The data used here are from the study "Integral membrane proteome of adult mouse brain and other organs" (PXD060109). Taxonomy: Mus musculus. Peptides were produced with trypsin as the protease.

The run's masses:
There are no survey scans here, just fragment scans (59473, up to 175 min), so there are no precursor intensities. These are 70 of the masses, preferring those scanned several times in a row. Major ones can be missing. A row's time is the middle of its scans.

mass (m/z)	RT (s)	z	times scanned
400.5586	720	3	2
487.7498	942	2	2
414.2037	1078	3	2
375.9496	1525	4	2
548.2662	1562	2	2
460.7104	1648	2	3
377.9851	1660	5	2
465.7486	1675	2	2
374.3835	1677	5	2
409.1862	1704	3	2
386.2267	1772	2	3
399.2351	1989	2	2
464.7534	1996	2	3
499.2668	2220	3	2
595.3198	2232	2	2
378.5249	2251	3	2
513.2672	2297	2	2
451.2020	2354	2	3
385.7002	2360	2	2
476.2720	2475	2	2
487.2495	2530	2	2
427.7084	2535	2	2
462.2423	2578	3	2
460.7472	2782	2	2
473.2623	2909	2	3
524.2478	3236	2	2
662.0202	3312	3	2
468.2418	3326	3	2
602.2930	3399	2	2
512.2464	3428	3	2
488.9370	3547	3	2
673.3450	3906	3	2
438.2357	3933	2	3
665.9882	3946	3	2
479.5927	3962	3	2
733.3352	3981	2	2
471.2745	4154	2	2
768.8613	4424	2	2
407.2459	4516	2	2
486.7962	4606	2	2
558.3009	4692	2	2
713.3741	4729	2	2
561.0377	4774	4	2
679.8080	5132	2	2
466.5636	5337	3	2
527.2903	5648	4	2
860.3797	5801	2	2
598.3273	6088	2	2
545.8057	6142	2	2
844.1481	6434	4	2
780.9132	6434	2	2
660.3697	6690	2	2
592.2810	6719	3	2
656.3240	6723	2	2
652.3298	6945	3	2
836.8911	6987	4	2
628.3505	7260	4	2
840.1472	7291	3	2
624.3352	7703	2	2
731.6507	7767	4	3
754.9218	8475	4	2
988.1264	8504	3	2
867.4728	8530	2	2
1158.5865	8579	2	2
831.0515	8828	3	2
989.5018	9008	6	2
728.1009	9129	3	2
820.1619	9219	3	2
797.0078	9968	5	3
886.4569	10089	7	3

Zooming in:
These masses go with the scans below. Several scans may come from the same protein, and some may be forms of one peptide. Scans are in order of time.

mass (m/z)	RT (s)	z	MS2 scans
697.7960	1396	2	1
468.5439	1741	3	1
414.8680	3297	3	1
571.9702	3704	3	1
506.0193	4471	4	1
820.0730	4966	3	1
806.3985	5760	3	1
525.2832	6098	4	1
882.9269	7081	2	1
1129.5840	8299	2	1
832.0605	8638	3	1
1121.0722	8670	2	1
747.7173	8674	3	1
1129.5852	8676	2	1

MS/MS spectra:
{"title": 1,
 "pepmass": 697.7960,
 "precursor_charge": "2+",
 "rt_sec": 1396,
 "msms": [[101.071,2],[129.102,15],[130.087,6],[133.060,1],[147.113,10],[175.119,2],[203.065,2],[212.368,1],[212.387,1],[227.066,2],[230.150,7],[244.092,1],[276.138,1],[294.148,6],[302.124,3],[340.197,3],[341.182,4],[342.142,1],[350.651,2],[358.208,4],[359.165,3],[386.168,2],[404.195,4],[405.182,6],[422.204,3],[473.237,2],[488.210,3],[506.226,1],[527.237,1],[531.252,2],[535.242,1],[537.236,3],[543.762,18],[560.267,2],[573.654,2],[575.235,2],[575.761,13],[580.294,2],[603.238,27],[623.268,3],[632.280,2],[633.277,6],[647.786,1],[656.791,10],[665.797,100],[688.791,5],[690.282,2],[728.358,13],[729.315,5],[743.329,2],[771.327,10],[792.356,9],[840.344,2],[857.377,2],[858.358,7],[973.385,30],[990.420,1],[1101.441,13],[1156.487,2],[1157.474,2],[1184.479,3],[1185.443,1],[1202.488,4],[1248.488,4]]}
Proposed peptide: (ac)-SDSRDPASDQM(ox)K
Chance of being right: 0.99
Not ruled out: nothing close
Fragment ions: 101.071 immonium Q; 129.102 y1-H2O; 130.087 y1-NH3; 147.113 y1; 203.065 int DS; 227.066 b2-H2O; 230.150 y2-CH4SO; 244.092 int DQ; 276.138 y2-H2O; 294.148 y2; 350.651 b6++; 358.208 y3-CH4SO; 359.165 int DSR; 386.168 b7++; 404.195 y3-H2O; 405.182 y3-NH3; 422.204 y3; 473.237 y4-CH4SO; 488.210 b4; 537.236 y4; 543.762 y10-CH4SO++; 560.267 y5-CH4SO; 575.761 y10++; 603.238 b5; 633.277 y11++; 665.797 precursor-CH4SO++; 688.791 precursor-H2O++; 728.358 y7-CH4SO; 743.329 a7; 771.327 b7; 792.356 y7; 840.344 b8-H2O; 858.358 b8; 973.385 b9; 1101.441 b10; 1184.479 b11-CH4SO; 1248.488 b11

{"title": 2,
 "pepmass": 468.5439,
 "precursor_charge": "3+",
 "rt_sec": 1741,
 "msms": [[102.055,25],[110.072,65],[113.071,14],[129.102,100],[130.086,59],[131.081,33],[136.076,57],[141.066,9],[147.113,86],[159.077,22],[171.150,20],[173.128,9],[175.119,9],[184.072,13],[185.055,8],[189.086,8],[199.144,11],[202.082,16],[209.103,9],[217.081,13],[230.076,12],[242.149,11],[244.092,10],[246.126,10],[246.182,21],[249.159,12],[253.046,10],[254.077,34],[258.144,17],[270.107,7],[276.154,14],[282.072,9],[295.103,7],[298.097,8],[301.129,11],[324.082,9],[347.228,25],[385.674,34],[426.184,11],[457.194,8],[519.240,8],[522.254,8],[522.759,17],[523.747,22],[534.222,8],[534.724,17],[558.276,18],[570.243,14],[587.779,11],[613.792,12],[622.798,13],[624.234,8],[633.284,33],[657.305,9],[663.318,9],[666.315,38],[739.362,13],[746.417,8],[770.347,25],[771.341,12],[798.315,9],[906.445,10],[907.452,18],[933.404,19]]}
Proposed peptide: NDGALYHNNEEK
Chance of being right: 0.99
Not ruled out: nothing close
Fragment ions: 102.055 immonium E; 110.072 immonium H; 129.102 y1-H2O; 130.086 y1-NH3; 136.076 immonium Y; 147.113 y1; 202.082 a2; 230.076 b2; 242.149 int GAL; 244.092 int NE; 258.144 y2-H2O; 276.154 y2; 301.129 int YH; 385.674 y6++; 519.240 y4; 523.747 y8++; 587.779 y10++; 633.284 y5; 770.347 y6; 771.341 b7; 933.404 y7

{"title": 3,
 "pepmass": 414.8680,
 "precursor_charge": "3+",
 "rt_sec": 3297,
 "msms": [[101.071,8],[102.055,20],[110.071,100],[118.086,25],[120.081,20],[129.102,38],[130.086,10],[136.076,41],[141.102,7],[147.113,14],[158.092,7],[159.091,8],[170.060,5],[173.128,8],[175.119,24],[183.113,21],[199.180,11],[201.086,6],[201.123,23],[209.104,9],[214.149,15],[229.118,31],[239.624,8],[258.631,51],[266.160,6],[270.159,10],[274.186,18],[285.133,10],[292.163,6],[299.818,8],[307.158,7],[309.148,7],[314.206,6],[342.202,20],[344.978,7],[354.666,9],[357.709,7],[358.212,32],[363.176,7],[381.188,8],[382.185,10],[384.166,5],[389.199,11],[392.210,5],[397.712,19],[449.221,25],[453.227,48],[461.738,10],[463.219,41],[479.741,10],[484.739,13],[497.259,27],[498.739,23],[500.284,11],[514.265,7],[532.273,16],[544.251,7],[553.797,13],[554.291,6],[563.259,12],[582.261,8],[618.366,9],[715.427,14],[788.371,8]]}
Proposed peptide: HKDYPFHAEV
Chance of being right: 0.99
Not ruled out: nothing close
Fragment ions: 102.055 immonium E; 110.071 immonium H; 118.086 y1; 120.081 immonium F; 136.076 immonium Y; 229.118 y2-H2O; 266.160 b2; 363.176 b3-H2O; 381.188 b3; 382.185 int PFH; 453.227 int PFHA; 463.219 b7++; 498.739 b8++; 544.251 b4; 563.259 b9++; 788.371 b6

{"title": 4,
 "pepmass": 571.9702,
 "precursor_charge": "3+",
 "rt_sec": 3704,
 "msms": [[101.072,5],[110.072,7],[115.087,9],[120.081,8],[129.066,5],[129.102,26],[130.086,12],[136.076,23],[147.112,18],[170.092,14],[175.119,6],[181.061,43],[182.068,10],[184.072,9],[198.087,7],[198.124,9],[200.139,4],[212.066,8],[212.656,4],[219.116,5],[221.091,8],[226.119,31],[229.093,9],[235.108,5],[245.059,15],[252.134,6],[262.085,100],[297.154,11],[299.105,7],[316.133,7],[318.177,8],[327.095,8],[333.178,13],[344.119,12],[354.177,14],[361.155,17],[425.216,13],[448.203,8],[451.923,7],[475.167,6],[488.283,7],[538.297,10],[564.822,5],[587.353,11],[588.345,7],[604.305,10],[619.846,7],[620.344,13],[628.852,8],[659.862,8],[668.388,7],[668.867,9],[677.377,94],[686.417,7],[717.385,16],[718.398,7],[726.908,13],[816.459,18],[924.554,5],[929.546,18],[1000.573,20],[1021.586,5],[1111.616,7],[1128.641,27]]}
Proposed peptide: NM(ox)VPQQALVIRDGEK
Chance of being right: 0.99
Not ruled out: nothing close
Fragment ions: 101.072 immonium Q; 129.102 y1-H2O; 130.086 y1-NH3; 147.112 y1; 198.087 b2-CH4SO; 198.124 int PQ-CO; 226.119 int PQ; 245.059 b2-NH3; 262.085 b2; 297.154 b3-CH4SO; 333.178 y3; 354.177 int PQQ; 361.155 b3; 425.216 int PQQA; 448.203 y4; 451.923 y12+++; 538.297 int PQQAL; 564.822 y10++; 604.305 y5; 619.846 y11-H2O++; 620.344 y11-NH3++; 628.852 y11++; 668.867 y12-NH3++; 677.377 y12++; 717.385 y6; 718.398 y13-NH3++; 726.908 y13++; 816.459 y7; 929.546 y8; 1000.573 y9; 1111.616 y10-NH3; 1128.641 y10

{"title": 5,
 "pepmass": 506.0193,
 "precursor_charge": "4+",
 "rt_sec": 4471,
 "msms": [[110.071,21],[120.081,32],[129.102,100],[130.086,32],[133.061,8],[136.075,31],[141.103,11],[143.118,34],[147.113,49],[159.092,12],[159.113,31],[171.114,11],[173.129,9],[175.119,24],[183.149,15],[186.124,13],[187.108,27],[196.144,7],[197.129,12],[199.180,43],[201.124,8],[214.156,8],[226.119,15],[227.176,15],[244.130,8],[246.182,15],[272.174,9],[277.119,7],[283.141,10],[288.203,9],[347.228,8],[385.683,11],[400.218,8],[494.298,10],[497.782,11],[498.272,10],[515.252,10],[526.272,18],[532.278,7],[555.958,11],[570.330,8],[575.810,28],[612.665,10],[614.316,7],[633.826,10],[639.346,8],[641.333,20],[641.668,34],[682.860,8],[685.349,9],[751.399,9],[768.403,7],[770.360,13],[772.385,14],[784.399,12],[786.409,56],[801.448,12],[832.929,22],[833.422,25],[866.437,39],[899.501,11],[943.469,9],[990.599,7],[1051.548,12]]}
Proposed peptide: VSGLGDKVDVGKDQEFTVK
Chance of being right: 0.99
Not ruled out: nothing close
Fragment ions: 120.081 immonium F; 129.102 y1-H2O; 130.086 y1-NH3; 147.113 y1; 159.113 a2; 187.108 b2; 226.119 b3-H2O; 244.130 b3; 246.182 y2; 347.228 y3; 400.218 int GDKV; 494.298 y4; 498.272 y13+++; 526.272 y9++; 575.810 y10++; 639.346 b7-H2O; 641.333 y18+++; 641.668 y18+++ isotope; 682.860 y12++; 751.399 y6; 832.929 y15++; 1051.548 y9

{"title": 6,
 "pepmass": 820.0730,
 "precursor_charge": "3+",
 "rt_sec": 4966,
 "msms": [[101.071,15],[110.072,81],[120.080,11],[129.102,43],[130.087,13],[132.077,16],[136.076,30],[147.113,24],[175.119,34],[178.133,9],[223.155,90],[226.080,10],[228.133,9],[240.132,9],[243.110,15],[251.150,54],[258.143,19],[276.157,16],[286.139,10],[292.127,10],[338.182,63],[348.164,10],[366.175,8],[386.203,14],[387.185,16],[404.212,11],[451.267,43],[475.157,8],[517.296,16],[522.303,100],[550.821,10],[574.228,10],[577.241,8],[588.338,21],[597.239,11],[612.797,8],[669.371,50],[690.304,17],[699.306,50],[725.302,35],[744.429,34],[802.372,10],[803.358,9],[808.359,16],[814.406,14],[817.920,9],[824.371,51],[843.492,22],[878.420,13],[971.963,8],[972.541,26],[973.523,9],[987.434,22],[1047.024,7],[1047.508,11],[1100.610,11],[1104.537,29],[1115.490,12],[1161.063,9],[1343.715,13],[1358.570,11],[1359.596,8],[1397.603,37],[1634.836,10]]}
Proposed peptide: HIDC(cam)AQVYQNEKEVGVALQEK
Chance of being right: 0.99
Not ruled out: nothing close
Fragment ions: 101.071 immonium Q; 110.072 immonium H; 129.102 y1-H2O; 130.087 y1-NH3; 136.076 immonium Y; 147.113 y1; 223.155 a2; 228.133 int QV; 243.110 int QN; 251.150 b2; 258.143 y2-H2O; 276.157 y2; 286.139 int EVG; 292.127 int YQ; 338.182 a3; 348.164 b3-H2O; 366.175 b3; 386.203 y3-H2O; 387.185 y3-NH3; 404.212 y3; 475.157 int DC(cam)AQ; 517.296 y4; 550.821 y10++; 588.338 y5; 597.239 b5; 725.302 b6; 744.429 y7; 808.359 b13++; 814.406 precursor-NH3+++; 817.920 y14++; 824.371 b7; 843.492 y8; 972.541 y9; 987.434 b8; 1047.024 y18++; 1100.610 y10; 1104.537 y19++; 1115.490 b9; 1161.063 y20++; 1343.715 y12; 1358.570 b11; 1634.836 y14

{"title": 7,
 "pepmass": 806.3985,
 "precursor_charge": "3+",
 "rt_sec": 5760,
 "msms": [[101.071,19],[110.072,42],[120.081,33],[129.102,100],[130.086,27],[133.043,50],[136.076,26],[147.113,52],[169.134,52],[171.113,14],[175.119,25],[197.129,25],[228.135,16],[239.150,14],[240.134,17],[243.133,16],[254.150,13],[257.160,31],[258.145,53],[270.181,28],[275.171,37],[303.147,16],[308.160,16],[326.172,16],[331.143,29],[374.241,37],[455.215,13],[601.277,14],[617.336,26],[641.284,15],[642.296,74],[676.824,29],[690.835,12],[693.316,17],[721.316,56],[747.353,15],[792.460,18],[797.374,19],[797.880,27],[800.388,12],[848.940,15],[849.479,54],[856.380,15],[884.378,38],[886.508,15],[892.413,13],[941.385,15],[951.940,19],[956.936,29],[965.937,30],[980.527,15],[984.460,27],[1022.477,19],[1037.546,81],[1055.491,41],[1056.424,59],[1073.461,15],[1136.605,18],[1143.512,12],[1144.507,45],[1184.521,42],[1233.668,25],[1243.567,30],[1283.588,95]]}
Proposed peptide: (pyro)-QTLEEHYGDKPVGMGGTFIVQK
Chance of being right: 0.99
Not ruled out: nothing close
Fragment ions: 101.071 immonium Q; 110.072 immonium H; 120.081 immonium F; 129.102 y1-H2O; 130.086 y1-NH3; 136.076 immonium Y; 147.113 y1; 169.134 int PV-CO; 197.129 int PV; 228.135 int VQ; 243.133 int LE; 254.150 int PVG; 257.160 y2-H2O; 258.145 y2-NH3; 275.171 y2; 308.160 b3-H2O; 326.172 b3; 374.241 y3; 455.215 b4; 617.336 y12++; 641.284 b11++; 690.835 b12++; 693.316 a6; 721.316 b6; 792.460 y7; 800.388 precursor-H2O+++; 848.940 y16++; 849.479 y8; 856.380 a7; 884.378 b7; 892.413 b17++; 956.936 b18-H2O++; 965.937 b18++; 980.527 y9; 1022.477 b19++; 1037.546 y10; 1056.424 b9; 1136.605 y11; 1184.521 b10; 1233.668 y12

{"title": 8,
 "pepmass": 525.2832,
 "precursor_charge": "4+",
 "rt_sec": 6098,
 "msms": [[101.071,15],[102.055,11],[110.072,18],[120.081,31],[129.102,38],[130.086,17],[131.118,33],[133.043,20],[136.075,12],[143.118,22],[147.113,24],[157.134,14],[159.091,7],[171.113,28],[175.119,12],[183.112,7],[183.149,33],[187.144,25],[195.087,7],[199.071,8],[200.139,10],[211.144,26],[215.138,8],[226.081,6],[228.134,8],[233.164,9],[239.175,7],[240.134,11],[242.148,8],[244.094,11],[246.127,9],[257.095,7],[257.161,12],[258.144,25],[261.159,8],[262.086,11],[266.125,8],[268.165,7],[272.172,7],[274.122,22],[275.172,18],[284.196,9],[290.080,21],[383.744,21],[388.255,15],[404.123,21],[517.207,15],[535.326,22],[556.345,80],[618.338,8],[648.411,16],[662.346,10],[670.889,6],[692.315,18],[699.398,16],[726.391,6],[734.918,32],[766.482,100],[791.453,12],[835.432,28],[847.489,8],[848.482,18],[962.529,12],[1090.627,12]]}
Proposed peptide: LC(cam)ENIAGHLKDAQLFIQK
Chance of being right: 0.99
Not ruled out: nothing close
Fragment ions: 101.071 immonium Q; 102.055 immonium E; 110.072 immonium H; 120.081 immonium F; 129.102 y1-H2O; 130.086 y1-NH3; 133.043 immonium C(cam); 147.113 y1; 242.148 int IAG; 246.127 a2; 257.161 y2-H2O; 258.144 y2-NH3; 266.125 int AGH; 268.165 y4++; 274.122 b2; 275.172 y2; 388.255 y3; 404.123 int C(cam)EN; 517.207 b4; 535.326 y4; 648.411 y5; 662.346 y17+++; 670.889 y11++; 699.398 y12++; 734.918 y13++; 791.453 y14++; 848.482 y15++; 962.529 y8; 1090.627 y9

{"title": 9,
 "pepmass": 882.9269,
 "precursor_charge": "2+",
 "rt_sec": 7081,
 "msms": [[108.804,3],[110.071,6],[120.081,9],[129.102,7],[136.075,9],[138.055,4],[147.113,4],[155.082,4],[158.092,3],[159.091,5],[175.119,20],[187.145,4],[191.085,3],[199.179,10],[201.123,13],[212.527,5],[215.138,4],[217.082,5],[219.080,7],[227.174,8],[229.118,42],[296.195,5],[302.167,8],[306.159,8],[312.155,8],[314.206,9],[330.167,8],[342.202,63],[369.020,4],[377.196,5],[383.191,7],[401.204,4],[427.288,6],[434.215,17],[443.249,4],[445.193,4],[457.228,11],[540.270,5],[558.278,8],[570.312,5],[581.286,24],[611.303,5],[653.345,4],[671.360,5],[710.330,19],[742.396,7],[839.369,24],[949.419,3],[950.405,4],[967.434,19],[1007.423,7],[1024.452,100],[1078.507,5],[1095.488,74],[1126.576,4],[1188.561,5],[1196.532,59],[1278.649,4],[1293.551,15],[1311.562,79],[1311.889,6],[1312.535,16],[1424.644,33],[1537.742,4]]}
Proposed peptide: unknown

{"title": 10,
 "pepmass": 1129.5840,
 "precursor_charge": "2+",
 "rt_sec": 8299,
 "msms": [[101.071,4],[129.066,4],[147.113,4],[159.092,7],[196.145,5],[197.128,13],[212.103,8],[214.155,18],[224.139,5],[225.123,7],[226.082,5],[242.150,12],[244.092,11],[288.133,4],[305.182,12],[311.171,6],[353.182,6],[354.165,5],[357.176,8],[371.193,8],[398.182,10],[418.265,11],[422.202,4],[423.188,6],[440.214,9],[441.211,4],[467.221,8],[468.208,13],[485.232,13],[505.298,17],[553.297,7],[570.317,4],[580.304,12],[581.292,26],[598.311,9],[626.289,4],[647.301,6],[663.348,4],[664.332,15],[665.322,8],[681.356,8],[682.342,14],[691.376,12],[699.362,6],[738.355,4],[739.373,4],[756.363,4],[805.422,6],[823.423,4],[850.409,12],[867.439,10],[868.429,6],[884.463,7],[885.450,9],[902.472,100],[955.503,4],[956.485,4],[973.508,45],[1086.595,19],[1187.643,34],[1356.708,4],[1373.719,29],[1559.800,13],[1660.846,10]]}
Proposed peptide: QIENLTWWTLAPNWSLGTK
Chance of being right: 0.99
Not ruled out: nothing close
Fragment ions: 101.071 a1; 147.113 y1; 159.092 immonium W; 212.103 int PN; 214.155 a2; 224.139 b2-H2O; 225.123 b2-NH3; 226.082 int EN-H2O; 242.150 b2; 244.092 int EN; 288.133 int TW; 305.182 y3; 353.182 b3-H2O; 354.165 b3-NH3; 357.176 int IEN; 371.193 b3; 398.182 int PNW; 418.265 y4; 467.221 b4-H2O; 468.208 b4-NH3; 485.232 b4; 505.298 y5; 580.304 b5-H2O; 581.292 b5-NH3; 681.356 b6-H2O; 682.342 b6-NH3; 691.376 y6; 699.362 b6; 805.422 y7; 867.439 b7-H2O; 884.463 y8-H2O; 885.450 b7; 902.472 y8; 955.503 y9-H2O; 956.485 y9-NH3; 973.508 y9; 1086.595 y10; 1187.643 y11; 1373.719 y12; 1559.800 y13; 1660.846 y14

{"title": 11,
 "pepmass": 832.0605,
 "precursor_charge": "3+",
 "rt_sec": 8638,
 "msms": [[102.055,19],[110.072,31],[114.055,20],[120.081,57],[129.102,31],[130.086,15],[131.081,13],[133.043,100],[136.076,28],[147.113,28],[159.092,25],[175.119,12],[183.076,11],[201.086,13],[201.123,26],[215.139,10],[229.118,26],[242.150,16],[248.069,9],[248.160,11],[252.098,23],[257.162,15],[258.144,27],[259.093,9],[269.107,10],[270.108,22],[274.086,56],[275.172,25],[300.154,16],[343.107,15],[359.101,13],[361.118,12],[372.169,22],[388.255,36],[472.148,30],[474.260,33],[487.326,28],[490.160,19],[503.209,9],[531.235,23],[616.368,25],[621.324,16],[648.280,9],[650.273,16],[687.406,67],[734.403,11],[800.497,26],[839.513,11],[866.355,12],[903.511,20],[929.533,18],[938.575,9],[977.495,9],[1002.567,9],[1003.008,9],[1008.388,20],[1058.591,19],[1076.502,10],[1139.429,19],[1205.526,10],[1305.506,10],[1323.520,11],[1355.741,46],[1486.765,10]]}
Proposed peptide: (ac)-AC(cam)SEFSFHMPSLEELAEVLQK
Chance of being right: 0.99
Not ruled out: nothing close
Fragment ions: 102.055 immonium E; 110.072 immonium H; 114.055 b1; 120.081 immonium F; 129.102 y1-H2O; 130.086 y1-NH3; 133.043 immonium C(cam); 147.113 y1; 183.076 int AE-H2O; 201.086 int AE; 201.123 int SL; 229.118 int EV; 242.150 int LQ; 248.069 int C(cam)S; 257.162 y2-H2O; 258.144 y2-NH3; 259.093 int EE; 269.107 int HM; 274.086 b2; 275.172 y2; 300.154 int AEV; 343.107 b3-H2O; 361.118 b3; 372.169 int SFH; 388.255 y3; 472.148 b4-H2O; 487.326 y4; 490.160 b4; 503.209 int SFHM; 616.368 y5; 687.406 y6; 929.533 y8; 1003.008 y17++; 1008.388 b8; 1139.429 b9; 1305.506 b11-H2O; 1323.520 b11; 1355.741 y12

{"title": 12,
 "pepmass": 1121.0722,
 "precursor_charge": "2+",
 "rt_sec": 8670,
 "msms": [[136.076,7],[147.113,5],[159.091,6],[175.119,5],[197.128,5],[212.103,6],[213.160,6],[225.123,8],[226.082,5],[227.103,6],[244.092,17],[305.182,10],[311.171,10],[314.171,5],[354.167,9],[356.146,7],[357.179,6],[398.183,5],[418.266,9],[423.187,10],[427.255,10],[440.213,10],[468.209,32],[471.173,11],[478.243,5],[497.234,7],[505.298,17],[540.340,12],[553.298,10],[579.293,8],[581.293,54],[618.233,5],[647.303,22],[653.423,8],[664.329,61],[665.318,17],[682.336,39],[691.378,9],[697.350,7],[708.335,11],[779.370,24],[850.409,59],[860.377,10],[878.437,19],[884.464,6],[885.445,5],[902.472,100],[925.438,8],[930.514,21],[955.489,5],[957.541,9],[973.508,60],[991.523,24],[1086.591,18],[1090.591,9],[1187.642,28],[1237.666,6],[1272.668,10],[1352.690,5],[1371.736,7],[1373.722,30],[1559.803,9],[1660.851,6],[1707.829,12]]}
Compared with scan 10, this peptide measures about 17.02 Da lighter. Recurring here: that scan's y6, y8, y9, y10, y11, y12, y13 and y14. Shifted by that mass: that scan's b2 to 225.123, b3 to 354.167, b4 to 468.209, b6 to 682.336.
Proposed peptide: (pyro)-QIENLTWWTLAPNWSLGTK
Chance of being right: 0.99
Not ruled out: nothing close
Fragment ions: 147.113 y1; 159.091 immonium W; 197.128 a2; 212.103 int PN; 225.123 b2; 226.082 int EN-H2O; 244.092 int EN; 305.182 y3; 354.167 b3; 357.179 int IEN; 398.183 int PNW; 418.266 y4; 440.213 a4; 468.209 b4; 505.298 y5; 553.298 a5; 581.293 b5; 664.329 b6-H2O; 665.318 b6-NH3; 682.336 b6; 691.378 y6; 850.409 b7-H2O; 884.464 y8-H2O; 885.445 y8-NH3; 902.472 y8; 973.508 y9; 1086.591 y10; 1187.642 y11; 1373.722 y12; 1559.803 y13; 1660.851 y14

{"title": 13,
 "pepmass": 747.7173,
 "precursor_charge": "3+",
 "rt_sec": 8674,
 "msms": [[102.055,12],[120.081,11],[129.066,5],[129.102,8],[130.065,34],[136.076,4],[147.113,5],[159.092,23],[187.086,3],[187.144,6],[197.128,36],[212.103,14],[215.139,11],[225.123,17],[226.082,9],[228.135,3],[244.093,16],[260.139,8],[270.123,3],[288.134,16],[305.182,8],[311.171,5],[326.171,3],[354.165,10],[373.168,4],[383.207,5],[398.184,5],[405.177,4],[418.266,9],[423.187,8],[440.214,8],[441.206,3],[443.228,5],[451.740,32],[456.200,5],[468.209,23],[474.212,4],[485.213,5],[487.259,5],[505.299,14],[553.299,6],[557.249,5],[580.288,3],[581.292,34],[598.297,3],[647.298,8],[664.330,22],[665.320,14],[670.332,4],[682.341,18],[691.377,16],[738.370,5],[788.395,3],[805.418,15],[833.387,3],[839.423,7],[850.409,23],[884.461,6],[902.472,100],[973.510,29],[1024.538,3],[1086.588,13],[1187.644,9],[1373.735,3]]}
Same neutral mass as scan 12, at another charge and at about the same time. Recurring here: scan 12's y3, y4, y5, y6, y8, y9, y10 and y11.
Proposed peptide: (pyro)-QIENLTWWTLAPNWSLGTK
Chance of being right: 0.99
Not ruled out: nothing close
Fragment ions: 102.055 immonium E; 129.102 y1-H2O; 147.113 y1; 159.092 immonium W; 187.144 int LT-CO; 197.128 a2; 212.103 int PN; 215.139 int LT; 225.123 b2; 226.082 int EN-H2O; 228.135 int NL; 244.093 int EN; 260.139 int TW-CO; 270.123 int TW-H2O; 288.134 int TW; 305.182 y3; 326.171 a3; 354.165 b3; 373.168 int WW; 398.184 int PNW; 418.266 y4; 440.214 a4; 443.228 y8-NH3++; 451.740 y8++; 456.200 int TWW-H2O; 468.209 b4; 474.212 int TWW; 485.213 int PNWS; 487.259 y9++; 505.299 y5; 553.299 a5; 581.292 b5; 598.297 int PNWSL; 664.330 b6-H2O; 665.320 b6-NH3; 682.341 b6; 691.377 y6; 788.395 y7-NH3; 805.418 y7; 850.409 b7-H2O; 884.461 y8-H2O; 902.472 y8; 973.510 y9; 1086.588 y10; 1187.644 y11

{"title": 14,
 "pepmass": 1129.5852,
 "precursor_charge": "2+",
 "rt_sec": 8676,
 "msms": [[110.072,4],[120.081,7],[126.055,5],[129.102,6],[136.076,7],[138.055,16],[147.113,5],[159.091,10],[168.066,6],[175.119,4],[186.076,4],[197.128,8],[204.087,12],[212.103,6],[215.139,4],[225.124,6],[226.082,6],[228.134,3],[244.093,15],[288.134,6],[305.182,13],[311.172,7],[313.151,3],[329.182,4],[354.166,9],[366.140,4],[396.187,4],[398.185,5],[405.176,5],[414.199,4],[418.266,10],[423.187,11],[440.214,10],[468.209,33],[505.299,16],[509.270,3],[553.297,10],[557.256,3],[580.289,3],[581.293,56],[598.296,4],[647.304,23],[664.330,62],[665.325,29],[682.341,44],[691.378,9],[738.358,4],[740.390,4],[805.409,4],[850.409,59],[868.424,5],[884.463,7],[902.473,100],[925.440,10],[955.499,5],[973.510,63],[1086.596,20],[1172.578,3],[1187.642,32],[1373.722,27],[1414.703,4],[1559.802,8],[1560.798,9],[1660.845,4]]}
The same precursor as scan 10, but 6 min later. The peaks in common include that scan's y6, y8, y9, y10, y11, y12, y13 and y14.
Proposed peptide: QIENLTWWTLAPNWSLGTK
Chance of being right: 0.99
Not ruled out: nothing close
Fragment ions: 129.102 y1-H2O; 147.113 y1; 159.091 immonium W; 197.128 int LT-H2O; 212.103 int PN; 215.139 int LT; 225.124 b2-NH3; 226.082 int EN-H2O; 228.134 int NL; 244.093 int EN; 288.134 int TW; 305.182 y3; 311.172 int NLT-H2O; 329.182 int NLT; 354.166 b3-NH3; 398.185 int PNW; 418.266 y4; 468.209 b4-NH3; 505.299 y5; 581.293 b5-NH3; 598.296 int PNWSL; 682.341 b6-NH3; 691.378 y6; 868.424 b7-NH3; 884.463 y8-H2O; 902.473 y8; 955.499 y9-H2O; 973.510 y9; 1086.596 y10; 1172.578 b9; 1187.642 y11; 1373.722 y12; 1559.802 y13; 1560.798 y13 isotope; 1660.845 y14

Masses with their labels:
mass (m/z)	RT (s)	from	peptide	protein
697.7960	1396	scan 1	(ac)-SDSRDPASDQM(ox)K	Cat
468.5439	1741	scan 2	NDGALYHNNEEK	Spryd7
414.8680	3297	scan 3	HKDYPFHAEV	Akr1b1
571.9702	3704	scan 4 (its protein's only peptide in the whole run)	NM(ox)VPQQALVIRDGEK	Atp1a4 (rests on one peptide)
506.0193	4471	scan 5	VSGLGDKVDVGKDQEFTVK	Flna
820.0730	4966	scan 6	HIDC(cam)AQVYQNEKEVGVALQEK	Akr1b1
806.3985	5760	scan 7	(pyro)-QTLEEHYGDKPVGMGGTFIVQK	Ester hydrolase C11orf54 homolog (Q91V76)
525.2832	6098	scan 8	LC(cam)ENIAGHLKDAQLFIQK	Cat
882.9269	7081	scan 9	unknown	-
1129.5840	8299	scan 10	QIENLTWWTLAPNWSLGTK	Slc5a10
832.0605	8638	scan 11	(ac)-AC(cam)SEFSFHMPSLEELAEVLQK	Ester hydrolase C11orf54 homolog (Q91V76)
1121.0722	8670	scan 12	(pyro)-QIENLTWWTLAPNWSLGTK	Slc5a10
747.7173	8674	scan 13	(pyro)-QIENLTWWTLAPNWSLGTK	Slc5a10
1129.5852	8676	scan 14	QIENLTWWTLAPNWSLGTK	Slc5a10

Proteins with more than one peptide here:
- Scans 1 and 8: 2 peptides of Catalase (Cat, P24270). These scans cover residues 2-13 and 459-476 of its 527 residues.
- Scans 3 and 6: 2 peptides of Aldo-keto reductase family 1 member B1 (Akr1b1, P45376). These scans cover residues 42-62 and 307-316 of its 316 residues.
- Scans 7 and 11: 2 peptides of Ester hydrolase C11orf54 homolog (Q91V76). These scans cover residues 2-22 and 190-211 of its 315 residues.